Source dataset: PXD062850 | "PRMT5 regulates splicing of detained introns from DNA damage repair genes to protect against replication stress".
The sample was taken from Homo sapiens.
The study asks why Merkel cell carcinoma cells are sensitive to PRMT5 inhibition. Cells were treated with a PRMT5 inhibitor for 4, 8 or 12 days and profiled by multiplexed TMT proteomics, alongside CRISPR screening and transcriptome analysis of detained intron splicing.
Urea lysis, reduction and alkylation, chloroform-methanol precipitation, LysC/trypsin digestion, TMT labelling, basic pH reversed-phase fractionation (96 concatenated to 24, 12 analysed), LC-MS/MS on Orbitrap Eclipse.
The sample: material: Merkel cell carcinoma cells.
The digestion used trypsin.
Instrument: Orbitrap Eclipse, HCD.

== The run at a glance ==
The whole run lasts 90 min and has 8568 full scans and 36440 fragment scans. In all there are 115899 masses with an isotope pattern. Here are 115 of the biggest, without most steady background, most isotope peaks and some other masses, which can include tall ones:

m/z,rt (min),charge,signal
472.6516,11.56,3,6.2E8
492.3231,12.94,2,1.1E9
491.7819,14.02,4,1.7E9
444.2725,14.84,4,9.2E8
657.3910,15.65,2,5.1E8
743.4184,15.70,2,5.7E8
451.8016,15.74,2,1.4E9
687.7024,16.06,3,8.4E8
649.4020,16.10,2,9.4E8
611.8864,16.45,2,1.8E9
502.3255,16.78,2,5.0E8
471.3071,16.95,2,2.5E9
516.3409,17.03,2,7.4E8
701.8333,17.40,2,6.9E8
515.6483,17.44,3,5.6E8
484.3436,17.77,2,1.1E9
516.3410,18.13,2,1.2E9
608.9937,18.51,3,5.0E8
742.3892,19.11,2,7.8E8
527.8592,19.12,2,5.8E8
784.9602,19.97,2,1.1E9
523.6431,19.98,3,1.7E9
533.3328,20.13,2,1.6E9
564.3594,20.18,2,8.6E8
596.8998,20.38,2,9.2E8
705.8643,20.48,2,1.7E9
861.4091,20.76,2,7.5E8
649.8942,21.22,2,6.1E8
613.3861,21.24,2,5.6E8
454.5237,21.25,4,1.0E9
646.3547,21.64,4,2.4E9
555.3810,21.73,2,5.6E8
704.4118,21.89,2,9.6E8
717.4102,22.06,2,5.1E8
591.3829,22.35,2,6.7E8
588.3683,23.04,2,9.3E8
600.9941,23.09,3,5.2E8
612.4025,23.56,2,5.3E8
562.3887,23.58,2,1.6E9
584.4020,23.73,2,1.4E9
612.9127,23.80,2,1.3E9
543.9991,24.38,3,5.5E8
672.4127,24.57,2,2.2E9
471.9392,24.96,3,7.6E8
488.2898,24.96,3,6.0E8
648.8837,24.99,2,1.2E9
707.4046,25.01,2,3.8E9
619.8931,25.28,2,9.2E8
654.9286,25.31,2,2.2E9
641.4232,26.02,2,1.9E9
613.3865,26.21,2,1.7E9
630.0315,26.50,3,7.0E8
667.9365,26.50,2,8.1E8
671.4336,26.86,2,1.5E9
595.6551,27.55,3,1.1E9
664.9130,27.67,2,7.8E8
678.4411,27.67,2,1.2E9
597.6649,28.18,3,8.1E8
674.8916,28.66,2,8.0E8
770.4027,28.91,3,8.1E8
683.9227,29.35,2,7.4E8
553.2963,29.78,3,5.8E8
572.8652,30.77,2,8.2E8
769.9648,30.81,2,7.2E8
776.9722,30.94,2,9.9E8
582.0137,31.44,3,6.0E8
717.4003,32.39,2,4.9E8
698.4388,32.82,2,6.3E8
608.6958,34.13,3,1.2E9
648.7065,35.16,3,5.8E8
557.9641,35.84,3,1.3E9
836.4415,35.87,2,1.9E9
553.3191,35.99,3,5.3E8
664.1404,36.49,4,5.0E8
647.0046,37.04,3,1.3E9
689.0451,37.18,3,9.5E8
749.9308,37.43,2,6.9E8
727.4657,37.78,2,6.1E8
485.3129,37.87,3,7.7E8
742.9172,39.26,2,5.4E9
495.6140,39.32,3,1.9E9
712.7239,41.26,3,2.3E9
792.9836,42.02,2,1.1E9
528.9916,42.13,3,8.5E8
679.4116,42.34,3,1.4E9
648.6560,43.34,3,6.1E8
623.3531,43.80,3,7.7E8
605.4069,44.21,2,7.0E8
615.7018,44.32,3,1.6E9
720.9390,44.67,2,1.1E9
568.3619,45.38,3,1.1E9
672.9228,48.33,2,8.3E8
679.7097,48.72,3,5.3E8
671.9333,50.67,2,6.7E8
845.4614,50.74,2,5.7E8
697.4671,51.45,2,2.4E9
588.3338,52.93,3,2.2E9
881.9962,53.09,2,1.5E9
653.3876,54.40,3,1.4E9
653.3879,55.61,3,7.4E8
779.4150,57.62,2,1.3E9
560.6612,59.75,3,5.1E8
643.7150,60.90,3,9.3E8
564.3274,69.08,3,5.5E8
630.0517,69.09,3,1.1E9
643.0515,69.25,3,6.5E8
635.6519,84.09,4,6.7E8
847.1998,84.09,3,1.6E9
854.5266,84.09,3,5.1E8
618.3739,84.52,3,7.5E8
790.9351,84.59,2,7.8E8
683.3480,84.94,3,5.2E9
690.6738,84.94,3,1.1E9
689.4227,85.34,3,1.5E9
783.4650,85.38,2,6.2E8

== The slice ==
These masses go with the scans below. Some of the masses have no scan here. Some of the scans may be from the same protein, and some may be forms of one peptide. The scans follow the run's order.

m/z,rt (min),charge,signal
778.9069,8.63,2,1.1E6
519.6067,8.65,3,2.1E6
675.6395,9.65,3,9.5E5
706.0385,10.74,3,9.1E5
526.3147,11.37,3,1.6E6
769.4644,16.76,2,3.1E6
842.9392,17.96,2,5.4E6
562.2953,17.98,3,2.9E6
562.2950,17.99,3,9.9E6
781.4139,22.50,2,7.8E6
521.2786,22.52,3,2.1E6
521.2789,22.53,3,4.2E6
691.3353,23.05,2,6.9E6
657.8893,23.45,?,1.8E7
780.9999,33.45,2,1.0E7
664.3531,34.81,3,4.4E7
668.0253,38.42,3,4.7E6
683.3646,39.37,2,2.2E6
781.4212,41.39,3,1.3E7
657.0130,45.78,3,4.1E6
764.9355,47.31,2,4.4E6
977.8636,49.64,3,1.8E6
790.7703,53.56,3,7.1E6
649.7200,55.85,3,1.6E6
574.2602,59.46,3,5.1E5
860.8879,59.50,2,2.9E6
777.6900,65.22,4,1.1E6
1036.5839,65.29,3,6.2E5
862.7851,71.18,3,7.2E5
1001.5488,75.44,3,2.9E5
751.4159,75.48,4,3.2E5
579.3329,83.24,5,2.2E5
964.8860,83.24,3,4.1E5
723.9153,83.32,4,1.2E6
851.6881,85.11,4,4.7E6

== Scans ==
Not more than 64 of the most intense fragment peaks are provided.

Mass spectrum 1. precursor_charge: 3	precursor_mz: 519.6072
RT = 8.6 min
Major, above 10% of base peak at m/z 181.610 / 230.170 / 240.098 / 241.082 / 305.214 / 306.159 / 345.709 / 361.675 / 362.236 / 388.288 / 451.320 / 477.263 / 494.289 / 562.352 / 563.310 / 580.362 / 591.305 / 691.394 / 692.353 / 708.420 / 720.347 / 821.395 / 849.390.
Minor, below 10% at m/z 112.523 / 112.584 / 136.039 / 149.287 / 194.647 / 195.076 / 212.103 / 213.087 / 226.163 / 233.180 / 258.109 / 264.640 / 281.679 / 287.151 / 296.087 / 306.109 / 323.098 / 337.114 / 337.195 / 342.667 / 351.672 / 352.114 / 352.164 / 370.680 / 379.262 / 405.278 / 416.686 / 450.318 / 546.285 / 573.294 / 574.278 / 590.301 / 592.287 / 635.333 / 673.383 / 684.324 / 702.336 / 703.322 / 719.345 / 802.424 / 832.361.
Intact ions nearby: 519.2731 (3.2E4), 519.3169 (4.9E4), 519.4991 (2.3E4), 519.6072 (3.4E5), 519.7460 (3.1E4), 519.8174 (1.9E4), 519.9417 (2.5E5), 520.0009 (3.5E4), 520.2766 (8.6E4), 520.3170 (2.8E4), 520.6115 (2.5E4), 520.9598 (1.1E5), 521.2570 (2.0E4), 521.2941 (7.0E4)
Fragment annotation: 226.163 [y1++], 240.098 [internal EQ-H2O], 258.109 [internal EQ], 281.679 [y2-H2O++], 305.214 [whole tag], 345.709 [y3-H2O++], 362.236 [b1+], 451.320 [y1+], 477.263 [b2+], 562.352 [y2-H2O+], 563.310 [a3+], 573.294 [b3-H2O+], 574.278 [b3-NH3+], 580.362 [y2+], 591.305 [b3+], 691.394 [y3-NH3+], 692.353 [a4+], 702.336 [b4-H2O+], 703.322 [b4-NH3+], 708.420 [y3+], 720.347 [b4+], 821.395 [a5+], 832.361 [b5-NH3+], 849.390 [b5+]
Candidate peptides:
1) [+304.2071]-GDNEEQEK[+304.2071]	99%
From: Nuclear cap-binding protein subunit 2 (NCBP2, P52298)

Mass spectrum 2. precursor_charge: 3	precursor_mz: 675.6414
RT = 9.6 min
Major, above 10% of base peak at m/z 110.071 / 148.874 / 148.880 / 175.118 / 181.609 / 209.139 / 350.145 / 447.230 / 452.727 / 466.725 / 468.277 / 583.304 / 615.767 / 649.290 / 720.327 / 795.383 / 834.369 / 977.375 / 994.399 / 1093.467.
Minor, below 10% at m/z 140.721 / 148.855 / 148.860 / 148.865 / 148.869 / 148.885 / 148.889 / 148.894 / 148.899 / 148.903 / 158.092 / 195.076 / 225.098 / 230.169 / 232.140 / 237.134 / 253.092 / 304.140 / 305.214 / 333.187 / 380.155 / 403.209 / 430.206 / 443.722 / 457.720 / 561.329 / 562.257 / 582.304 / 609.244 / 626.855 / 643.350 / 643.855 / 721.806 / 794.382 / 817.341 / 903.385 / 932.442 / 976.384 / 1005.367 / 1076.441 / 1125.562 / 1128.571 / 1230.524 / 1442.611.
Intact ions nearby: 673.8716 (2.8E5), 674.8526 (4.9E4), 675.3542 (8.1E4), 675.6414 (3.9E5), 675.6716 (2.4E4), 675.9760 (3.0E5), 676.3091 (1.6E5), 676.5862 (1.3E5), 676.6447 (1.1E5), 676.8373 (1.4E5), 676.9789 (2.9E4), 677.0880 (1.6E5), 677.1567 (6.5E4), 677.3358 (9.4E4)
Fragment annotation: 110.071 [Imm-H], 158.092 [y1-NH3+], 175.118 [y1+], 209.139 [internal HV-CO], 225.098 [internal DH-CO], 232.140 [y2+], 237.134 [internal HV], 253.092 [internal DH], 305.214 [whole tag], 333.187 [y3+], 350.145 [internal PDH], 430.206 [y4-NH3+], 447.230 [y4+], 457.720 [b5-H2O++], 466.725 [b5++], 468.277 [b1+], 562.257 [y5+], 583.304 [b2+], 609.244 [internal PDHVC[+57.0215]], 615.767 [y11++], 649.290 [y6+], 720.327 [y7+], 721.806 [y13++], 795.383 [b4+], 817.341 [y8-NH3+], 834.369 [y8+], 932.442 [b5+], 976.384 [y9-H2O+], 977.375 [y9-NH3+], 994.399 [y9+], 1076.441 [y10-NH3+], 1093.467 [y10+], 1230.524 [y11+], 1442.611 [y13+]
Candidate peptides:
1) [+304.2071]-YDPDHVC[+57.0215]NASDNTGR	99%
From: Protein adenylyltransferase SelO, mitochondrial (SELENOO, Q9BVL4)

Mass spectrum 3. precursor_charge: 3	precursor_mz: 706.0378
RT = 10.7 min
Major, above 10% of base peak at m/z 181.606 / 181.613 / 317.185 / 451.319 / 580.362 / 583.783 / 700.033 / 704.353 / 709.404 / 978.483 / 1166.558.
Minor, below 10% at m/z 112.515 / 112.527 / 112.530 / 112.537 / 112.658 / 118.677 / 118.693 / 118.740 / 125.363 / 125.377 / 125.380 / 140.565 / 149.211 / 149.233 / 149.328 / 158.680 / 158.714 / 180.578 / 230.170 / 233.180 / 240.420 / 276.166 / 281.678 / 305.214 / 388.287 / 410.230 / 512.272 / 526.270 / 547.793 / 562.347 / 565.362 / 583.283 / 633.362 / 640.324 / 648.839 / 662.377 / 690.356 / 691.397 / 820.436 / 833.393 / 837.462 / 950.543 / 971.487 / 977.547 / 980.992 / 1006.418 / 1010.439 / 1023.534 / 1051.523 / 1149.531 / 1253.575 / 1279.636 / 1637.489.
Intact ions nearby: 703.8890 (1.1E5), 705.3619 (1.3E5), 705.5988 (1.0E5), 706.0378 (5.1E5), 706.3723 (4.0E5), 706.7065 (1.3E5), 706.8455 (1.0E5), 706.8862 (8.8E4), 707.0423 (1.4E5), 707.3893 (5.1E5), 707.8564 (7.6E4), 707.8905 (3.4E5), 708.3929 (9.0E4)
Fragment annotation: 281.678 [y2-H2O++], 305.214 [whole tag], 317.185 [b3++], 410.230 [y4-H2O++], 451.319 [y1+], 526.270 [b7++], 562.347 [y2-H2O+], 580.362 [y2+], 583.783 [b8++], 633.362 [b3+], 640.324 [b9++], 691.397 [y3-H2O+], 700.033 [precursor-H2O+++], 704.353 [b10++], 709.404 [y3+], 820.436 [y4-NH3+], 833.393 [b12++], 837.462 [y4+], 950.543 [y5+], 1023.534 [a7+], 1051.523 [b7+], 1149.531 [b8-NH3+], 1166.558 [b8+], 1279.636 [b9+]
Candidate peptides:
1) [+304.2071]-RGDTSTEDIQEEK[+304.2071]	99%
From: C-myc promoter-binding protein (DENND4A, Q7Z401)

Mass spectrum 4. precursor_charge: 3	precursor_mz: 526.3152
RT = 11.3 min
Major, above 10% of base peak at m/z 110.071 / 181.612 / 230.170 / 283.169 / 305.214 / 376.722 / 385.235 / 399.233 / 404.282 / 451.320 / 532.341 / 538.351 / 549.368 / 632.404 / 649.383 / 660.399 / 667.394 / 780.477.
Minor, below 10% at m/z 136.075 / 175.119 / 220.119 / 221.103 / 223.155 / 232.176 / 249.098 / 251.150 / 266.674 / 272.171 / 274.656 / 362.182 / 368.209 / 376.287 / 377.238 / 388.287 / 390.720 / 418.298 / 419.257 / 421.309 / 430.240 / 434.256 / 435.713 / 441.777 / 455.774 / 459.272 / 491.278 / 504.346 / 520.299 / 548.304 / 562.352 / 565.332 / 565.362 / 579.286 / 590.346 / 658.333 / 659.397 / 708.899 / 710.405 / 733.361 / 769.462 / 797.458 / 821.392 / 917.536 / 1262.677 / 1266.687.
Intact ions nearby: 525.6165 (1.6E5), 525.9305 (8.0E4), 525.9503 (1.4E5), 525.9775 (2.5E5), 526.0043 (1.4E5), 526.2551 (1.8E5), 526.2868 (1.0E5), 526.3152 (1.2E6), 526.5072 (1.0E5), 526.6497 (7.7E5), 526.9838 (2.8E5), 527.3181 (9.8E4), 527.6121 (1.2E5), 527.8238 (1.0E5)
Fragment annotation: 110.071 [Imm-H], 223.155 [internal HI-CO], 251.150 [internal HI], 305.214 [whole tag], 376.287 [a1+], 390.720 [b4-NH3++], 399.233 [b4++], 404.282 [b1+], 451.320 [y1+], 455.774 [b5++], 459.272 [y5++], 504.346 [a2+], 520.299 [b6++], 532.341 [b2+], 538.351 [y2+], 632.404 [a3+], 649.383 [y3-H2O+], 660.399 [b3+], 667.394 [y3+], 769.462 [a4+], 780.477 [y4+], 797.458 [b4+], 917.536 [y5+]
Candidate peptides:
1) [+304.2071]-VQQHIESK[+304.2071]	99%
From: DNA mismatch repair protein Mlh1 (MLH1, P40692)

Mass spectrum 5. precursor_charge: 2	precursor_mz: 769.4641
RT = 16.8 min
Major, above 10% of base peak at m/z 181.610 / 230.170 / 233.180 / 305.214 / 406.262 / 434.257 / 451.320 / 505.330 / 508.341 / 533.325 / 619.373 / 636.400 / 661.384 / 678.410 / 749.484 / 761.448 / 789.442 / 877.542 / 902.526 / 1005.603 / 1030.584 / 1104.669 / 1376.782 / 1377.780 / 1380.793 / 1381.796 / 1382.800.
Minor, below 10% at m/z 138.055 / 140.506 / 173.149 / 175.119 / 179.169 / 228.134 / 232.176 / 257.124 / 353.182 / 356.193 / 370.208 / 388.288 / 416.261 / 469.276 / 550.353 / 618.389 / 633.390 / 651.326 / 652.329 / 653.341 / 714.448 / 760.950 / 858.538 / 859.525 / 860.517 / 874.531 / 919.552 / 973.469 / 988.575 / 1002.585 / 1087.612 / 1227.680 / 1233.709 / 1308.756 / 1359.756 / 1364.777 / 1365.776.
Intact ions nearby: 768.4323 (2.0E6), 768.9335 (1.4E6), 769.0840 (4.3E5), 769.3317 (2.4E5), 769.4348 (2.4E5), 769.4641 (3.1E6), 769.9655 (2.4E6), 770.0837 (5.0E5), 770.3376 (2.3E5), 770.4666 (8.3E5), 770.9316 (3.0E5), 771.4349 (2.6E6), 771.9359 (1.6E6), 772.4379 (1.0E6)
Fragment annotation: 228.134 [internal VQ], 257.124 [internal QQ], 305.214 [whole tag], 356.193 [internal VQQ], 370.208 [internal QQL], 406.262 [a1+], 434.257 [b1+], 451.320 [y1+], 469.276 [internal VQQL], 505.330 [a2+], 508.341 [y2+], 533.325 [b2+], 618.389 [y3-H2O+], 619.373 [y3-NH3+], 633.390 [a3+], 636.400 [y3+], 661.384 [b3+], 749.484 [y4+], 760.950 [precursor-NH3++], 761.448 [a4+], 789.442 [b4+], 860.517 [y5-NH3+], 874.531 [a5+], 877.542 [y5+], 902.526 [b5+], 988.575 [y6-NH3+], 1002.585 [a6+], 1005.603 [y6+], 1030.584 [b6+], 1087.612 [b7+], 1104.669 [y7+]
Candidate peptides:
1) [+304.2071]-EVQQLQGK[+304.2071]	99%
From: Ribosome-binding protein 1 (RRBP1, Q9P2E9)

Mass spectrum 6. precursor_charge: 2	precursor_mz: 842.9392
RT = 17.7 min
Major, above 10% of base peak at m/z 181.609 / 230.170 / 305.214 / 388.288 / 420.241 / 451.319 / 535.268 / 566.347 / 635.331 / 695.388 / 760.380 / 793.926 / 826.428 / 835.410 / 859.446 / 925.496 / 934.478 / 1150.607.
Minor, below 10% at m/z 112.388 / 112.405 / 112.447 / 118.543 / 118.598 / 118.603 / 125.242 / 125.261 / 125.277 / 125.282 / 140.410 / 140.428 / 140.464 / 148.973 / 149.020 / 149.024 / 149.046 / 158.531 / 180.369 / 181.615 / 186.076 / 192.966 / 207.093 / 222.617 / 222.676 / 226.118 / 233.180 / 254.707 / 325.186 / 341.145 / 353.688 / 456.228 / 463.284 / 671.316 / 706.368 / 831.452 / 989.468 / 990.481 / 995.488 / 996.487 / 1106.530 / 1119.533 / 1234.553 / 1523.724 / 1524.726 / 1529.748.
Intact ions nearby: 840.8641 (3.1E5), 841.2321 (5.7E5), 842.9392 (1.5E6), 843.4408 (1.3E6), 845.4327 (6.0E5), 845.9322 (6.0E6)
Fragment annotation: 226.118 [internal PQ], 305.214 [whole tag], 325.186 [internal PQV], 341.145 [internal DPQ], 420.241 [b1+], 451.319 [y1+], 456.228 [internal PQVM], 535.268 [b2+], 566.347 [y2+], 695.388 [y3+], 760.380 [b4+], 826.428 [y4+], 831.452 [a5+], 859.446 [b5+], 925.496 [y5+], 990.481 [b6+], 1119.533 [b7+], 1150.607 [y7+], 1234.553 [b8+]
Candidate peptides:
1) [+304.2071]-DDPQVMEDK[+304.2071]	99%
From: Proline-rich protein 3 (PRR3, P79522)

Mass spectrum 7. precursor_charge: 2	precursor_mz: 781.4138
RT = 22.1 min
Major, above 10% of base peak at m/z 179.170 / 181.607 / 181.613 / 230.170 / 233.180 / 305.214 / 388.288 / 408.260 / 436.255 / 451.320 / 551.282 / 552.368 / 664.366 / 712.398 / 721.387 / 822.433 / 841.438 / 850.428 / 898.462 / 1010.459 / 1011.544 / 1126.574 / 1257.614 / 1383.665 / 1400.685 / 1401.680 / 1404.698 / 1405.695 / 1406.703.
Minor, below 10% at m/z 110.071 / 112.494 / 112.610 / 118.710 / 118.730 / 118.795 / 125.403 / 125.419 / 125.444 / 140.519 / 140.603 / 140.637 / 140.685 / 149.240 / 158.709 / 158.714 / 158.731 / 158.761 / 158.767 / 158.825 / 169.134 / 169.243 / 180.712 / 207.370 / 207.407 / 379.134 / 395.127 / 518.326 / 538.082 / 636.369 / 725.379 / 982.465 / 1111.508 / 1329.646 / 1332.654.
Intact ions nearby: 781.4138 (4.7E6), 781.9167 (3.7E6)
Fragment annotation: 305.214 [whole tag], 408.260 [a1+], 436.255 [b1+], 451.320 [y1+], 551.282 [b2+], 552.368 [y2+], 636.369 [a3+], 664.366 [b3+], 712.398 [y3+], 721.387 [b4+], 822.433 [a5+], 841.438 [y4+], 850.428 [b5+], 898.462 [y5+], 982.465 [a6+], 1010.459 [b6+], 1011.544 [y6+], 1111.508 [b7+], 1126.574 [y7+]
Candidate peptides:
1) [+304.2071]-MDLGEC[+57.0215]TK[+304.2071]	99%
From: Putative RNA-binding protein Luc7-like 1 (LUC7L, Q9NQ29)

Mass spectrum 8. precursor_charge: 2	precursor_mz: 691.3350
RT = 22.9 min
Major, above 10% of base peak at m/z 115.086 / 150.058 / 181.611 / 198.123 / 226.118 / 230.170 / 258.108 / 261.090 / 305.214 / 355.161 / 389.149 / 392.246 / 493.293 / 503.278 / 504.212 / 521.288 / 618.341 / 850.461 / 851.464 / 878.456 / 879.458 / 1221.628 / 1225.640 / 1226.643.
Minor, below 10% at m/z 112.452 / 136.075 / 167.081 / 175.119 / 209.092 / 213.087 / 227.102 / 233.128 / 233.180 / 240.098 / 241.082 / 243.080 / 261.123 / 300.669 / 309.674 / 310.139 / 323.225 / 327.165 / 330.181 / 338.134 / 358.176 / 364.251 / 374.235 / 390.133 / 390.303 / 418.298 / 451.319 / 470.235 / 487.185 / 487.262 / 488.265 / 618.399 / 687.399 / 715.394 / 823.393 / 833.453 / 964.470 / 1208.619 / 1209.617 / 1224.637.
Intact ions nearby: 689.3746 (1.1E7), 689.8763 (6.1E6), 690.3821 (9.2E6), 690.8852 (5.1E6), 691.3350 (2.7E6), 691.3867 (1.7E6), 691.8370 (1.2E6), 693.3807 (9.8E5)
Fragment annotation: 136.075 [Imm-Y], 150.058 [y1+], 261.090 [y2-H2O+], 305.214 [whole tag], 355.161 [internal PQE], 358.176 [internal PPY], 364.251 [a1+], 389.149 [y3-H2O+], 390.133 [y3-NH3+], 392.246 [b1+], 487.185 [y4-NH3+], 493.293 [a2+], 503.278 [b2-H2O+], 504.212 [y4+], 521.288 [b2+], 618.341 [b3+], 687.399 [a4+], 715.394 [b4+], 850.461 [a5+], 878.456 [b5+]
Candidate peptides:
1) [+304.2071]-SEPPYPQEM	99%
From: Ribosomal protein S6 kinase alpha-5 (RPS6KA5, O75582)

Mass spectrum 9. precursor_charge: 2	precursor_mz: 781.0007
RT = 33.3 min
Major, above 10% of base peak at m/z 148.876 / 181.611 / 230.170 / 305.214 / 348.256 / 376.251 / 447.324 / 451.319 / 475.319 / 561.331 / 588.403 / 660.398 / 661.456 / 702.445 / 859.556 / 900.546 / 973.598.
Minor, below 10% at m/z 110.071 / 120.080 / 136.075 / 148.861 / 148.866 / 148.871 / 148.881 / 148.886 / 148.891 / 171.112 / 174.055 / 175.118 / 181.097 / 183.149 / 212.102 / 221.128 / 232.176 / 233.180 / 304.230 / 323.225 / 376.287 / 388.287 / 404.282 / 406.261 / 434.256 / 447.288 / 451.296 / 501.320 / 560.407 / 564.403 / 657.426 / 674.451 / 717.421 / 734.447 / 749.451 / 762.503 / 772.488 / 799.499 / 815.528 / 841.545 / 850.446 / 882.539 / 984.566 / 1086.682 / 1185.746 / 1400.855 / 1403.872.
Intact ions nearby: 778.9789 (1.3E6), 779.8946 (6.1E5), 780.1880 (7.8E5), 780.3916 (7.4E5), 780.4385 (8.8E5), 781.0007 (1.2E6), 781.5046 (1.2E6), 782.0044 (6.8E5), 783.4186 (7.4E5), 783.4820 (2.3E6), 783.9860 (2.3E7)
Fragment annotation: 212.102 [internal NP], 305.214 [whole tag], 348.256 [a1+], 376.251 [b1+], 447.324 [a2+], 451.319 [y1+], 475.319 [b2+], 560.407 [a3+], 564.403 [y2+], 588.403 [b3+], 661.456 [y3+], 674.451 [a4+], 702.445 [b4+], 762.503 [y4+], 772.488 [precursor-NH3++], 799.499 [b5+], 841.545 [y5-H2O+], 859.556 [y5+], 882.539 [b6-H2O+], 900.546 [b6+], 973.598 [y6+], 1086.682 [y7+], 1185.746 [y8+]
Candidate peptides:
1) [+304.2071]-AVLNPTPIK[+304.2071]	99%
From: Rho-related GTP-binding protein RhoG (RHOG, P84095)

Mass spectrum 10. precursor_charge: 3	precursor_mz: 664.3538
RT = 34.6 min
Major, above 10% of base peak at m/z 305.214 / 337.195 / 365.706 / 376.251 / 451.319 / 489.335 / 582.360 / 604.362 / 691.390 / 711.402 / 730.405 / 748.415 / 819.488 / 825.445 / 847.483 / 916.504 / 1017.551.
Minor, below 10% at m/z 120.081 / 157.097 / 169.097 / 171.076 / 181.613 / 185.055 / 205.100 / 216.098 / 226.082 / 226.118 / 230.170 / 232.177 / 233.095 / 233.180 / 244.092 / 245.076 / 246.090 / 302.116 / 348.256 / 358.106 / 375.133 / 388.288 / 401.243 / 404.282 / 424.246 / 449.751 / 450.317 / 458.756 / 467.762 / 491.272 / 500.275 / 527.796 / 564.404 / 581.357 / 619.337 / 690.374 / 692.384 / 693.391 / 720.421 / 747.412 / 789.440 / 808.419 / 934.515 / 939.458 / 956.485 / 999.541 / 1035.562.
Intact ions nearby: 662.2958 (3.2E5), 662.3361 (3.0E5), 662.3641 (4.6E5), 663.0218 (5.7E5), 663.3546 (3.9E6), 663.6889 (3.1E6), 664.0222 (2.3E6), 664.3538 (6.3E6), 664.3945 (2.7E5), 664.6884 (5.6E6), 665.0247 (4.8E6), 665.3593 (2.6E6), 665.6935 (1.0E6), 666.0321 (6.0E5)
Fragment annotation: 348.256 [a1+], 376.251 [b1+], 424.246 [b5++], 458.756 [b6-H2O++], 467.762 [b6++], 489.335 [b2+], 819.488 [a5+], 847.483 [b5+], 916.504 [b6-H2O+], 934.515 [b6+]
Candidate peptides:
1) [+304.2071]-ALRSDSYVELSQYR	75%
2) another sequence or form	25%
From: Nuclear cap-binding protein subunit 2 (NCBP2, P52298), if the peptide is right

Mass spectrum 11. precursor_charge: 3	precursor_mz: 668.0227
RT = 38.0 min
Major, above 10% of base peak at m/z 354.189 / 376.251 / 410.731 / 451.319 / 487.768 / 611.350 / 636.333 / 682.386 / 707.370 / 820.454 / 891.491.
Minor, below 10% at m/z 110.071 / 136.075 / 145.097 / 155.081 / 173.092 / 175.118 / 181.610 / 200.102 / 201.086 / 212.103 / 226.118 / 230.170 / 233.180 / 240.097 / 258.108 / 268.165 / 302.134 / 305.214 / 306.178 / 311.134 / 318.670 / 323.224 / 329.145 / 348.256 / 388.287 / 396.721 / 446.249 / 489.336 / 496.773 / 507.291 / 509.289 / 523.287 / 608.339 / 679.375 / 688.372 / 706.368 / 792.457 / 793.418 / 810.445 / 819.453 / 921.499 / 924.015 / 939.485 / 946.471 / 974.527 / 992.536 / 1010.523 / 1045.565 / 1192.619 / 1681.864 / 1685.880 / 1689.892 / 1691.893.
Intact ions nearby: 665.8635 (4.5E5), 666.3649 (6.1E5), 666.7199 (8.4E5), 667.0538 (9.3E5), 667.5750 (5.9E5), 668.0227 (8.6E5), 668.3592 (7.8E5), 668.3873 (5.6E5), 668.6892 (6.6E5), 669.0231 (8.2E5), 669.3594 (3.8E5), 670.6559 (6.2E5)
Fragment annotation: 145.097 [internal AT-CO], 155.081 [internal AT-H2O], 173.092 [internal AT], 200.102 [internal QA], 201.086 [internal EA], 240.097 [internal EQ-H2O], 258.108 [internal EQ], 302.134 [internal TAE], 305.214 [whole tag], 306.178 [y2++], 311.134 [internal AEQ-H2O], 329.145 [internal AEQ], 348.256 [a1+], 376.251 [b1+], 451.319 [y1+], 507.291 [b2+], 608.339 [a3+], 611.350 [y2+], 636.333 [b3+], 679.375 [a4+], 682.386 [y3+], 707.370 [b4+], 792.457 [a5+], 793.418 [y4-NH3+], 810.445 [y4+], 820.454 [b5+], 891.491 [b6+], 939.485 [y5+], 974.527 [b7-H2O+], 992.536 [b7+], 1010.523 [y6+], 1045.565 [b8-H2O+], 1192.619 [b9+]
Candidate peptides:
1) [+304.2071]-AMEALATAEQAC[+57.0215]K[+304.2071]	99%
From: Ribosome-binding protein 1 (RRBP1, Q9P2E9)

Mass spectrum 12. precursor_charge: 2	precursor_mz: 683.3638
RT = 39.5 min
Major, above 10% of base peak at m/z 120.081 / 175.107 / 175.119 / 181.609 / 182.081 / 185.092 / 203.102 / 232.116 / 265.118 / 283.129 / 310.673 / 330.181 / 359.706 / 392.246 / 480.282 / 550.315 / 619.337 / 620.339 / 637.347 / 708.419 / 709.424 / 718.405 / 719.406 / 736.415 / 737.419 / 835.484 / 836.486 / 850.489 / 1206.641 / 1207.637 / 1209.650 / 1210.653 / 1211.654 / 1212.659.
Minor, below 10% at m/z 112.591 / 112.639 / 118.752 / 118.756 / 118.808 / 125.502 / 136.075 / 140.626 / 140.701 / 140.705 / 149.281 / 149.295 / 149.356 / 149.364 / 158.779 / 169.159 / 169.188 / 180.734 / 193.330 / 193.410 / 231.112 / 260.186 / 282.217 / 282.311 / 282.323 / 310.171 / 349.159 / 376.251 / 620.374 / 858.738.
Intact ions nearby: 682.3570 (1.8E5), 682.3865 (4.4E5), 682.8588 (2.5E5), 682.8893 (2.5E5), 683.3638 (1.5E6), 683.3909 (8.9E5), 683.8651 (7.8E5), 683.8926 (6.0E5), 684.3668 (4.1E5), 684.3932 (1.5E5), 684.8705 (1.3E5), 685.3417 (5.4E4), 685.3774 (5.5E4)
Fragment annotation: 120.081 [Imm-F], 136.075 [Imm-Y], 182.081 [y1+], 265.118 [y2-H2O+], 283.129 [y2+], 392.246 [b1+], 550.315 [b3+], 619.337 [b4-H2O+], 637.347 [b4+], 708.419 [a5+], 718.405 [b5-H2O+], 736.415 [b5+], 835.484 [b6+]
Candidate peptides:
1) [+304.2071]-SSASVVFTTY	99%
From: Golgi to ER traffic protein 4 homolog (GET4, Q7L5D6)

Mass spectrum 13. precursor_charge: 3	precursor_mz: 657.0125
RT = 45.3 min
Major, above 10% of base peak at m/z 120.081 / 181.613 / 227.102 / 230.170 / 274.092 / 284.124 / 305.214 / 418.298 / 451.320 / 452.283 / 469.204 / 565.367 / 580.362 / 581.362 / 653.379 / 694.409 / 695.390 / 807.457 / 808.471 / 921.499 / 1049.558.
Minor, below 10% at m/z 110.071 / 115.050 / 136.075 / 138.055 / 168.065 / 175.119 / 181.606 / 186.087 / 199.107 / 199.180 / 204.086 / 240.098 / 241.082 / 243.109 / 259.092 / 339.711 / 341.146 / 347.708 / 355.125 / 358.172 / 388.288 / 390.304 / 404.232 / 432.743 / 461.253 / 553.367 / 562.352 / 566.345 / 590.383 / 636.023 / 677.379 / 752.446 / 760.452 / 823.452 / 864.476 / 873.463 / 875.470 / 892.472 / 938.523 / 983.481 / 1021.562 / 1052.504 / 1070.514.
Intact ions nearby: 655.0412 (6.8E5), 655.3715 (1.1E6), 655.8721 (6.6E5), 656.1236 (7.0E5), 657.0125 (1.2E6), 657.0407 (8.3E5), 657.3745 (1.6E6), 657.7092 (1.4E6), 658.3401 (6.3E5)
Fragment annotation: 120.081 [Imm-F], 305.214 [whole tag], 451.320 [y1+], 452.283 [b1+], 565.367 [b2+], 566.345 [y2+], 653.379 [y3+], 694.409 [b3+], 752.446 [y4+], 823.452 [b4+], 983.481 [b5+], 1052.504 [b6-H2O+], 1070.514 [b6+]
Candidate peptides:
1) [+304.2071]-FIEEC[+57.0215]SFVSDK[+304.2071]	99%
From: C-myc promoter-binding protein (DENND4A, Q7Z401) (or a close relative)

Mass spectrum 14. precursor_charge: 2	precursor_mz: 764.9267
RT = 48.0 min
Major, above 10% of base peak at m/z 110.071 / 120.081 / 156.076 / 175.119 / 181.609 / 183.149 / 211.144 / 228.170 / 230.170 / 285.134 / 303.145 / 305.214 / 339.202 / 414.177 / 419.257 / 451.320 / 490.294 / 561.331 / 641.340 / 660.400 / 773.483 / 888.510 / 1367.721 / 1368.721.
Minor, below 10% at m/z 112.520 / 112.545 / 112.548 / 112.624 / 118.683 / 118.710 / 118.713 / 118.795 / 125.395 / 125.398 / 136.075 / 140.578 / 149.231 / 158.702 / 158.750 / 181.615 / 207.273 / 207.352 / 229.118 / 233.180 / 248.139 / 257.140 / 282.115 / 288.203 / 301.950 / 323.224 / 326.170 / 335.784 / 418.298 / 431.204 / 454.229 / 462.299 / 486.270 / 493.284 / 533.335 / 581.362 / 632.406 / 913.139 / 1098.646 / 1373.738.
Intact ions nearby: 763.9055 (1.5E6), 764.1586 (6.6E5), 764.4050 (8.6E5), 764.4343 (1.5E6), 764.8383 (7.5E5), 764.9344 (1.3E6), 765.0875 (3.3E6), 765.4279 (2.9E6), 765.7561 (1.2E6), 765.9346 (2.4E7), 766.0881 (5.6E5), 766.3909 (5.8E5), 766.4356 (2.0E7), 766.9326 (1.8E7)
Fragment annotation: 110.071 [Imm-H], 120.081 [Imm-F], 156.076 [y1+], 183.149 [internal PL-CO], 211.144 [internal PL], 229.118 [internal ID], 285.134 [y2-H2O+], 303.145 [y2+], 305.214 [whole tag], 326.170 [internal IDP], 339.202 [internal PLQ], 414.177 [y3-NH3+], 419.257 [b1+], 431.204 [y3+], 454.229 [internal DPLQ], 462.299 [a2+], 486.270 [internal PLQF], 490.294 [b2+], 533.335 [a3+], 561.331 [b3+], 632.406 [a4+], 641.340 [y5+], 660.400 [b4+], 773.483 [b5+], 888.510 [b6+], 1098.646 [b8+]
Candidate peptides:
1) [+304.2071]-NAAVIDPLQFH	99%
From: Ribosomal protein S6 kinase alpha-5 (RPS6KA5, O75582)

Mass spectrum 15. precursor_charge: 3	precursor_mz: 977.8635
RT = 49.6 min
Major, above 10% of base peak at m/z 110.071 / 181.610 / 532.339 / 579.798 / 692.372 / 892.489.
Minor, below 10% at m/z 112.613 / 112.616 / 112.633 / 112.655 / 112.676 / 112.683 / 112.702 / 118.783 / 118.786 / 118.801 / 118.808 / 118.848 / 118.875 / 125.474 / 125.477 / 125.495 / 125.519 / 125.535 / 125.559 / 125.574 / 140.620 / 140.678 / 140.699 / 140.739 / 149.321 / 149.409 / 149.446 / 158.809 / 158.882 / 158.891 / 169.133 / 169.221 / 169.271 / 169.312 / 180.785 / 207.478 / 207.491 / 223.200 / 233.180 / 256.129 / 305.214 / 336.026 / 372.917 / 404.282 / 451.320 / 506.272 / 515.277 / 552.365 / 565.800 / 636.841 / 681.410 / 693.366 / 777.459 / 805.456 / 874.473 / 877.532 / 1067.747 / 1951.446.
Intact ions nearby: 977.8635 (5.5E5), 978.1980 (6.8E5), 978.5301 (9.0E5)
Fragment annotation: 110.071 [Imm-H], 256.129 [internal PSA], 305.214 [whole tag], 404.282 [b1+], 451.320 [y1+], 506.272 [b6-H2O++], 515.277 [b6++], 532.339 [b2+], 552.365 [y2+], 579.798 [b7++], 681.410 [y3+], 692.372 [b3+], 693.366 [b9++], 777.459 [a4+], 805.456 [b4+], 874.473 [b5-H2O+], 877.532 [y5+], 892.489 [b5+]
Candidate peptides:
1) [+304.2071]-VQC[+57.0215]ISHEINPSAIVDSPVETK[+304.2071]	99%
From: Serine/threonine-protein kinase Nek1 (NEK1, Q96PY6)

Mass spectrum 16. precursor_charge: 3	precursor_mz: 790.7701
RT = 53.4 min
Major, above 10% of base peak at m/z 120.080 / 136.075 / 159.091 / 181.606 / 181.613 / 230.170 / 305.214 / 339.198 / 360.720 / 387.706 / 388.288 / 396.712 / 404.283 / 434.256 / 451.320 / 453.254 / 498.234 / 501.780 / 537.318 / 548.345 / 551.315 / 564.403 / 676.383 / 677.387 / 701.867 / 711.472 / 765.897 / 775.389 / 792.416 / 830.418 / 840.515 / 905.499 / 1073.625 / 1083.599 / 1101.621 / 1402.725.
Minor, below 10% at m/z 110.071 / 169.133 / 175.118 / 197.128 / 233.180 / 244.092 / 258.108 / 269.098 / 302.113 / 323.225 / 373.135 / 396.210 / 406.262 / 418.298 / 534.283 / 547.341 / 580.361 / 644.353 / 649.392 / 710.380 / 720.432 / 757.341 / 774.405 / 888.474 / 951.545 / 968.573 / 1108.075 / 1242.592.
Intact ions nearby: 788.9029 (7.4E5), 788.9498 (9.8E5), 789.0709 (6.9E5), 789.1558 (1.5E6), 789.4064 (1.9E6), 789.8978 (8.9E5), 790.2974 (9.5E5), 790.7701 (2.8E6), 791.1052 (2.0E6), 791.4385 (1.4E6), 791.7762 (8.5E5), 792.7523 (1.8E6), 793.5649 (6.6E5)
Fragment annotation: 120.080 [Imm-F], 159.091 [Imm-W], 169.133 [internal PV-CO], 197.128 [internal PV], 244.092 [internal DQ], 258.108 [internal QE], 302.113 [internal WD], 305.214 [whole tag], 339.198 [b3++], 373.135 [internal DQE], 387.706 [b4-H2O++], 396.712 [b4++], 451.320 [y1+], 453.254 [b5++], 498.234 [internal PVWD], 501.780 [b6++], 551.315 [b7++], 564.403 [y2+], 644.353 [b8++], 649.392 [a3+], 677.387 [b3+], 701.867 [b9++], 711.472 [y3+], 765.897 [b10++], 774.405 [b4-H2O+], 775.389 [b4-NH3+], 792.416 [b4+], 830.418 [b11++], 840.515 [y4+], 888.474 [b5-NH3+], 905.499 [b5+], 951.545 [y5-NH3+], 968.573 [y5+], 1073.625 [a7+], 1083.599 [y6+], 1101.621 [b7+], 1402.725 [b9+]
Candidate peptides:
1) [+304.2071]-RTDDIPVWDQEFLK[+304.2071]	99%
From: S-phase kinase-associated protein 1 (SKP1, P63208)

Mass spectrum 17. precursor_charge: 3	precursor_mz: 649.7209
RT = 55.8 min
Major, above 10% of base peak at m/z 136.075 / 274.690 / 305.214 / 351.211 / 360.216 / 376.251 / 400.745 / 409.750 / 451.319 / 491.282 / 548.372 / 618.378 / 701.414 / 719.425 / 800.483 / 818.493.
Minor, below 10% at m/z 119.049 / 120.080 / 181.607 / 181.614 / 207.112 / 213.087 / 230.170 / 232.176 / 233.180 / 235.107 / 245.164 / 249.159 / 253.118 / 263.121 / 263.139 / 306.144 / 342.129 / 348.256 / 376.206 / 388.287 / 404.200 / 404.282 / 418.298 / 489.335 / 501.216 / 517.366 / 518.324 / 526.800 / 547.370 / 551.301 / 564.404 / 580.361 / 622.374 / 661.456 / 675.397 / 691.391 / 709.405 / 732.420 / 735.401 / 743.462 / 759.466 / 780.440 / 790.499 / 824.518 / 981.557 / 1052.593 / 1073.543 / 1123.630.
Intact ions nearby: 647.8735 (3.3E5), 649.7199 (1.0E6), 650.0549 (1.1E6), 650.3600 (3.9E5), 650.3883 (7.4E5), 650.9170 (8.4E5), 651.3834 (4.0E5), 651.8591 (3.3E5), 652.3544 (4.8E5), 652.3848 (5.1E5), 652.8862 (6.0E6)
Fragment annotation: 136.075 [Imm-Y], 207.112 [internal YA-CO], 235.107 [internal YA], 263.139 [internal VY], 274.690 [y2++], 305.214 [whole tag], 306.144 [internal YAA], 348.256 [a1+], 376.251 [b1+], 451.319 [y1+], 489.335 [b2+], 548.372 [y2+], 618.378 [b3+], 661.456 [y3+], 701.414 [b4-H2O+], 719.425 [b4+], 790.499 [a5+], 800.483 [b5-H2O+], 818.493 [b5+], 824.518 [y4+], 981.557 [b6+], 1052.593 [b7+], 1123.630 [b8+]
Candidate peptides:
1) [+304.2071]-AIETVYAAYLPK[+304.2071]	99%
From: DNA mismatch repair protein Mlh1 (MLH1, P40692)

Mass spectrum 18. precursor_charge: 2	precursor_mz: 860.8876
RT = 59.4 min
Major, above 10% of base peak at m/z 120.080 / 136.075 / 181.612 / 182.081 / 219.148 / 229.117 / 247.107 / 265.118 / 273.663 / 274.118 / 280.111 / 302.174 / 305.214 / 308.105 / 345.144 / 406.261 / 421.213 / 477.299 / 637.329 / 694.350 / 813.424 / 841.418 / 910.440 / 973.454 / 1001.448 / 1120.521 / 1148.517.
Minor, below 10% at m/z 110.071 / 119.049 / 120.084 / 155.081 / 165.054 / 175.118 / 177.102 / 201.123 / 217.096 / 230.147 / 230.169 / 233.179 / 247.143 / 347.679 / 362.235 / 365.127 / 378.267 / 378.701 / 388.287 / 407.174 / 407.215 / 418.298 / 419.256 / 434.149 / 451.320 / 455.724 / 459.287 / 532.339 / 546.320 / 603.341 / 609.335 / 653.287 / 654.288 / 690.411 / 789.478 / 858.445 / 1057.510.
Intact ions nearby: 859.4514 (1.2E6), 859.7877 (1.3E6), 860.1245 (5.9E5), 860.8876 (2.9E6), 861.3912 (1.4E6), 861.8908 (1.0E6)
Fragment annotation: 120.080 [Imm-F], 136.075 [Imm-Y], 182.081 [y1+], 201.123 [internal VE-CO], 219.148 [internal FV-CO], 229.117 [internal VE], 247.143 [internal FV], 280.111 [internal FC[+57.0215]-CO], 305.214 [whole tag], 308.105 [internal FC[+57.0215]], 345.144 [y2+], 365.127 [internal C[+57.0215]GF], 378.267 [a1+], 406.261 [b1+], 407.174 [internal C[+57.0215]FV], 459.287 [b2-H2O+], 477.299 [b2+], 609.335 [a3+], 637.329 [b3+], 694.350 [b4+], 813.424 [a5+], 841.418 [b5+], 973.454 [a6+], 1001.448 [b6+], 1120.521 [a7+], 1148.517 [b7+]
Candidate peptides:
1) [+304.2071]-TAC[+57.0215]GFC[+57.0215]FVEYY	99%
From: Nuclear cap-binding protein subunit 2 (NCBP2, P52298)

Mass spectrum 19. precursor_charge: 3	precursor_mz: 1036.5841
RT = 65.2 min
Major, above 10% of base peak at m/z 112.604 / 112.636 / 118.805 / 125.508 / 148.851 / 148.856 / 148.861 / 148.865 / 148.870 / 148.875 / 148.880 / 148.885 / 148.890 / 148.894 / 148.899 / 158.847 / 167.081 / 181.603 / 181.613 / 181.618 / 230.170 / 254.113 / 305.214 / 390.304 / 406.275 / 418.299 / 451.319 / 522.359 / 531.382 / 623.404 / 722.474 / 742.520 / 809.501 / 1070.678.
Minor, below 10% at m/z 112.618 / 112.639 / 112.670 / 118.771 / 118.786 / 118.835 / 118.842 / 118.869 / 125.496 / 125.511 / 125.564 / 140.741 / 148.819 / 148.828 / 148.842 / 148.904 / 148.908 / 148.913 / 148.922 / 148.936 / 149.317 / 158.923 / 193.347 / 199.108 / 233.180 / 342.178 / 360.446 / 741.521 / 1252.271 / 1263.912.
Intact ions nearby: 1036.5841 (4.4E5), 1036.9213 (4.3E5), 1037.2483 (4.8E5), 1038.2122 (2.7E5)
Fragment annotation: 305.214 [whole tag], 390.304 [a1+], 418.299 [b1+], 451.319 [y1+], 522.359 [y2+], 531.382 [b2+], 623.404 [y3+], 722.474 [y4+], 741.521 [b4+], 809.501 [y5+], 1070.678 [b7+]
Candidate peptides:
1) [+304.2071]-ILPISLEPSSSTEPTQSNLSVTAK[+304.2071]	90%
From: Probable RNA-binding protein 18 (RBM18, Q96H35)

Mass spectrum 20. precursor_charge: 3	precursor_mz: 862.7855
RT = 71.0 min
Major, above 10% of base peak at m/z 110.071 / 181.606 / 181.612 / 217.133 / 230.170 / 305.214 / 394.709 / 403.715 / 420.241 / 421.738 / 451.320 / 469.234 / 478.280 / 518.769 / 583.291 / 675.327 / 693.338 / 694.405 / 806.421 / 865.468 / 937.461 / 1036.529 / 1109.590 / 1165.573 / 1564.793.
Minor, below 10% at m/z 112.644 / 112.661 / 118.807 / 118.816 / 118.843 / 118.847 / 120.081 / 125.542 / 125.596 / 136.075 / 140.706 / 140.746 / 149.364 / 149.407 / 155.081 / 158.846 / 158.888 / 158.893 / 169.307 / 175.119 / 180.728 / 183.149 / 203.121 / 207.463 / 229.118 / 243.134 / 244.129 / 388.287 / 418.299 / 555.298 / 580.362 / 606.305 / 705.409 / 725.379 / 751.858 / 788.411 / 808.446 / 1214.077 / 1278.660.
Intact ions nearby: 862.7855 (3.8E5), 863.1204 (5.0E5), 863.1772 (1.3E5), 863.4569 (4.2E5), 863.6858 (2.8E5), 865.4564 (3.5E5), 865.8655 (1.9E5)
Fragment annotation: 120.081 [Imm-F], 305.214 [whole tag], 420.241 [b1+], 451.320 [y1+], 555.298 [y7++], 580.362 [y2+], 606.305 [b3+], 675.327 [b4-H2O+], 693.338 [b4+], 694.405 [y3+], 788.411 [b5-H2O+], 806.421 [b5+], 808.446 [y4+], 865.468 [y5+], 937.461 [b6+], 1036.529 [b7+], 1109.590 [y7+], 1165.573 [b8+], 1278.660 [b9+]
Candidate peptides:
1) [+304.2071]-N[+0.9840]GESIMVELAAGPFGNNEK[+304.2071]	99%
From: Signal peptide peptidase-like 2A (SPPL2A, Q8TCT8)

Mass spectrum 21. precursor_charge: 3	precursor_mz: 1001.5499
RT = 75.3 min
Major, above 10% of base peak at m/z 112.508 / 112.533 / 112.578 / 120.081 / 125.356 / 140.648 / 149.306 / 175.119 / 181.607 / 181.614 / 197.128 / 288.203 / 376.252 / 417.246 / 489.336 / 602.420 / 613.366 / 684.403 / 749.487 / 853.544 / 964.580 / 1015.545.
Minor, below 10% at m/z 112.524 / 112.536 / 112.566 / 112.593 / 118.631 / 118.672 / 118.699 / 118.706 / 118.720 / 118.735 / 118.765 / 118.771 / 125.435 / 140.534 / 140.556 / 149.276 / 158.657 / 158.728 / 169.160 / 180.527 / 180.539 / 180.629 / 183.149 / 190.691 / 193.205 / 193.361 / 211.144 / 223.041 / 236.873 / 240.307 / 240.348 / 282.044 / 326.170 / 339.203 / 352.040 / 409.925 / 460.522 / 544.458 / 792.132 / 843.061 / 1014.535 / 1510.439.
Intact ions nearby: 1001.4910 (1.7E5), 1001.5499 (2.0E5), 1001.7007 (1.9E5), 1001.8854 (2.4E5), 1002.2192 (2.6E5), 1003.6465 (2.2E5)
Fragment annotation: 120.081 [Imm-F], 175.119 [y1+], 288.203 [y2+], 326.170 [internal PVE], 339.203 [internal QPL], 376.252 [b1+], 417.246 [y3+], 489.336 [b2+], 602.420 [b3+], 613.366 [y5+], 684.403 [y6+], 749.487 [b4+], 964.580 [b6+], 1014.535 [y9+]
Candidate peptides:
1) [+304.2071]-AILFSQPLQITDTQQGC[+57.0215]IAPVELR	90%
From: NHL repeat-containing protein 2 (NHLRC2, Q8NBF2)

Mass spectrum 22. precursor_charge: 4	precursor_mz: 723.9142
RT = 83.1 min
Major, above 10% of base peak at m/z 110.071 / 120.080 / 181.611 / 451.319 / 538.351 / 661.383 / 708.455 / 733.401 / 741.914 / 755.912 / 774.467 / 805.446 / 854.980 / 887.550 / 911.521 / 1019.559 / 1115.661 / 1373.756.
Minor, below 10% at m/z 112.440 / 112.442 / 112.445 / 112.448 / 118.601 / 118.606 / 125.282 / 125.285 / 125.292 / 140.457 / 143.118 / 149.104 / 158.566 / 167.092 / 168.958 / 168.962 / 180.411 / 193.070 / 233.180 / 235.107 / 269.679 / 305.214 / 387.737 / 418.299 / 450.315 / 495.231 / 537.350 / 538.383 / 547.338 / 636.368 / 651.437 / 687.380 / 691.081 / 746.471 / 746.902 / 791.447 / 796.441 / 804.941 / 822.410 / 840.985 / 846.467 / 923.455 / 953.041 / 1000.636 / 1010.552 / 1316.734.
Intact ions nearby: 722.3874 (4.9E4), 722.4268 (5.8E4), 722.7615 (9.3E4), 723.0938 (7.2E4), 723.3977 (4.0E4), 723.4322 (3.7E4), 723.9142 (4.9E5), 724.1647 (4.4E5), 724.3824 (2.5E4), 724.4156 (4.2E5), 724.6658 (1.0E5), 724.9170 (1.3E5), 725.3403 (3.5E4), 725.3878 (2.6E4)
Fragment annotation: 110.071 [Imm-H], 120.080 [Imm-F], 269.679 [y2++], 305.214 [whole tag], 418.299 [b1+], 451.319 [y1+], 538.351 [y2+], 547.338 [b2+], 651.437 [y3+], 661.383 [b3+], 708.455 [y4+], 746.471 [a4+], 746.902 [b11-H2O++], 755.912 [b11++], 774.467 [b4+], 796.441 [b12-H2O++], 805.446 [b12++], 846.467 [b13-NH3++], 854.980 [b13++], 887.550 [b5+], 911.521 [b14++], 953.041 [b15-H2O++], 1000.636 [b6+], 1010.552 [b16-H2O++], 1019.559 [b16++], 1115.661 [b7+], 1316.734 [b9+], 1373.756 [b10+]
Candidate peptides:
1) [+304.2071]-LENILLDSNGHVVLTDFGLSK[+304.2071]	99%
From: Ribosomal protein S6 kinase alpha-5 (RPS6KA5, O75582)

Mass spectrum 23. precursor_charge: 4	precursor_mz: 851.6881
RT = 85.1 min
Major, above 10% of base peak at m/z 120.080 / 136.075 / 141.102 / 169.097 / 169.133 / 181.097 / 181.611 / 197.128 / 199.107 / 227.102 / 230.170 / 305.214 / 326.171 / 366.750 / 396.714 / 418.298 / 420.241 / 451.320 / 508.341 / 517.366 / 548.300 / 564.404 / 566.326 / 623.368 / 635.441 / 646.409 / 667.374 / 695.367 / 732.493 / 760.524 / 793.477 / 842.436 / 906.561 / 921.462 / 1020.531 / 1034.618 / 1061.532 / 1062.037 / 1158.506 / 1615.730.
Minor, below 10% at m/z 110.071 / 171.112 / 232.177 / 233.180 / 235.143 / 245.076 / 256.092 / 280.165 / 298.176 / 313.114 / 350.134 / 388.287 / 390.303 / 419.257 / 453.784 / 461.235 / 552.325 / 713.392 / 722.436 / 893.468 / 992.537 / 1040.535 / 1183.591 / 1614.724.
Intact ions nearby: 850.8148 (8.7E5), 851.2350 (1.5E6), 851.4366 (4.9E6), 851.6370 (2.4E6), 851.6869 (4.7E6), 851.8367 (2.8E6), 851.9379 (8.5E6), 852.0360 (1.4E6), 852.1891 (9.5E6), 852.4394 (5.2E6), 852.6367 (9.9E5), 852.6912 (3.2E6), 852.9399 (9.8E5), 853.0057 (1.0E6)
Fragment annotation: 120.080 [Imm-F], 136.075 [Imm-Y], 280.165 [internal VPT-H2O], 298.176 [internal VPT], 305.214 [whole tag], 326.171 [internal PEV], 420.241 [b1+], 451.320 [y1+], 461.235 [internal YVPT], 508.341 [y2+], 548.300 [b2+], 623.368 [y3+], 667.374 [a3+], 695.367 [b3+], 722.436 [y4+], 893.468 [a5+], 921.462 [b5+], 992.537 [a6+], 1020.531 [b6+], 1061.532 [y16++], 1062.037 [y16++ iso1], 1183.591 [b7+]
Candidate peptides:
1) [+304.2071]-DQFPEVYVPTVFENYVADIEVDGK[+304.2071] and a sodium ion in place of a proton (+21.982 Da), position not fixed by the fragments	40%
2) another sequence or form	60%
From: Transforming protein RhoA (RHOA, P61586), if the peptide is right

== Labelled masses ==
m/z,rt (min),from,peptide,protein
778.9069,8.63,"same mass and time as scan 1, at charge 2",[+304.2071]-GDNEEQEK[+304.2071],NCBP2
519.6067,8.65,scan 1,[+304.2071]-GDNEEQEK[+304.2071],NCBP2
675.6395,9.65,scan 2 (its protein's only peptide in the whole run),[+304.2071]-YDPDHVC[+57.0215]NASDNTGR,SELENOO (rests on one peptide)
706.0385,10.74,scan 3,[+304.2071]-RGDTSTEDIQEEK[+304.2071],DENND4A
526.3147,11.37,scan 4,[+304.2071]-VQQHIESK[+304.2071],MLH1
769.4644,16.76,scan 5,[+304.2071]-EVQQLQGK[+304.2071],RRBP1
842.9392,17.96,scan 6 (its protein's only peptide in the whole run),[+304.2071]-DDPQVMEDK[+304.2071],PRR3 (rests on one peptide)
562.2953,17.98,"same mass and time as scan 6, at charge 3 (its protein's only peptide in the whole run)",[+304.2071]-DDPQVMEDK[+304.2071],PRR3 (rests on one peptide)
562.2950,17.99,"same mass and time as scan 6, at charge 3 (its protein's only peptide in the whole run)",[+304.2071]-DDPQVMEDK[+304.2071],PRR3 (rests on one peptide)
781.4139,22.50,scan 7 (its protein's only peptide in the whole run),[+304.2071]-MDLGEC[+57.0215]TK[+304.2071],LUC7L (rests on one peptide)
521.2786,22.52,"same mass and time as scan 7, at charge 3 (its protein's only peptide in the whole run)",[+304.2071]-MDLGEC[+57.0215]TK[+304.2071],LUC7L (rests on one peptide)
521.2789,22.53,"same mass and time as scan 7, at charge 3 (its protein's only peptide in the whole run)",[+304.2071]-MDLGEC[+57.0215]TK[+304.2071],LUC7L (rests on one peptide)
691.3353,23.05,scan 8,[+304.2071]-SEPPYPQEM,RPS6KA5
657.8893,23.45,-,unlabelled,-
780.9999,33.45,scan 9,[+304.2071]-AVLNPTPIK[+304.2071],RHOG
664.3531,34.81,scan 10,[+304.2071]-ALRSDSYVELSQYR (uncertain),"NCBP2, if the peptide is right"
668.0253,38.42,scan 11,[+304.2071]-AMEALATAEQAC[+57.0215]K[+304.2071],RRBP1
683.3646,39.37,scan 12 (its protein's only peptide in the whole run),[+304.2071]-SSASVVFTTY,GET4 (rests on one peptide)
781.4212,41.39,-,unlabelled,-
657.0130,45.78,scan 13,[+304.2071]-FIEEC[+57.0215]SFVSDK[+304.2071],DENND4A (or a close relative)
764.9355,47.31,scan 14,[+304.2071]-NAAVIDPLQFH,RPS6KA5
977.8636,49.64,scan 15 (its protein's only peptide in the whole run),[+304.2071]-VQC[+57.0215]ISHEINPSAIVDSPVETK[+304.2071],NEK1 (rests on one peptide)
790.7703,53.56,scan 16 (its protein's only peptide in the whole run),[+304.2071]-RTDDIPVWDQEFLK[+304.2071],SKP1 (rests on one peptide)
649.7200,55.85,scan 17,[+304.2071]-AIETVYAAYLPK[+304.2071],MLH1
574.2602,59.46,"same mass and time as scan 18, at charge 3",[+304.2071]-TAC[+57.0215]GFC[+57.0215]FVEYY,NCBP2
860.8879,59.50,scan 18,[+304.2071]-TAC[+57.0215]GFC[+57.0215]FVEYY,NCBP2
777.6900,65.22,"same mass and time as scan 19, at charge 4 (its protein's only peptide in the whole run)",[+304.2071]-ILPISLEPSSSTEPTQSNLSVTAK[+304.2071],RBM18 (rests on one peptide)
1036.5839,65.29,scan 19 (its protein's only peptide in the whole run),[+304.2071]-ILPISLEPSSSTEPTQSNLSVTAK[+304.2071],RBM18 (rests on one peptide)
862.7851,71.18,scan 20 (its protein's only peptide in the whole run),[+304.2071]-N[+0.9840]GESIMVELAAGPFGNNEK[+304.2071],SPPL2A (rests on one peptide)
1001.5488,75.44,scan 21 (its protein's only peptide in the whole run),[+304.2071]-AILFSQPLQITDTQQGC[+57.0215]IAPVELR,NHLRC2 (rests on one peptide)
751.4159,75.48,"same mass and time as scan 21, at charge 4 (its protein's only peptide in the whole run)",[+304.2071]-AILFSQPLQITDTQQGC[+57.0215]IAPVELR,NHLRC2 (rests on one peptide)
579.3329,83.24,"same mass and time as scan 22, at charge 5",[+304.2071]-LENILLDSNGHVVLTDFGLSK[+304.2071],RPS6KA5
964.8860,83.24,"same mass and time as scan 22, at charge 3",[+304.2071]-LENILLDSNGHVVLTDFGLSK[+304.2071],RPS6KA5
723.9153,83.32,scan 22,[+304.2071]-LENILLDSNGHVVLTDFGLSK[+304.2071],RPS6KA5
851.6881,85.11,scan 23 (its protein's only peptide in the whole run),[+304.2071]-DQFPEVYVPTVFENYVADIEVDGK[+304.2071] with a sodium ion in place of a proton (+21.982 Da) (unlocalised) (only a guess),"RHOA, if the peptide is right (rests on one peptide)"

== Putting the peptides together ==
- Scans 1 and 18: 2 peptides of Nuclear cap-binding protein subunit 2 (NCBP2, P52298). These scans cover residues 27-34 and 79-89 of its 156 residues. Scan 10 may belong here too.
- Scans 3 and 13: 2 peptides of C-myc promoter-binding protein (DENND4A, Q7Z401). These scans cover residues 628-638 and 918-930 of its 1863 residues. 1 of the peptides could also come from a close relative.
- Scans 4 and 17: 2 peptides of DNA mismatch repair protein Mlh1 (MLH1, P40692). These scans cover residues 275-286 and 326-333 of its 756 residues.
- Scans 5 and 11: 2 peptides of Ribosome-binding protein 1 (RRBP1, Q9P2E9). These scans cover residues 772-779 and 1027-1039 of its 1410 residues.
- Scans 8, 14 and 22: 3 peptides of Ribosomal protein S6 kinase alpha-5 (RPS6KA5, O75582). These scans cover residues 180-200, 274-282 and 387-397 of its 802 residues.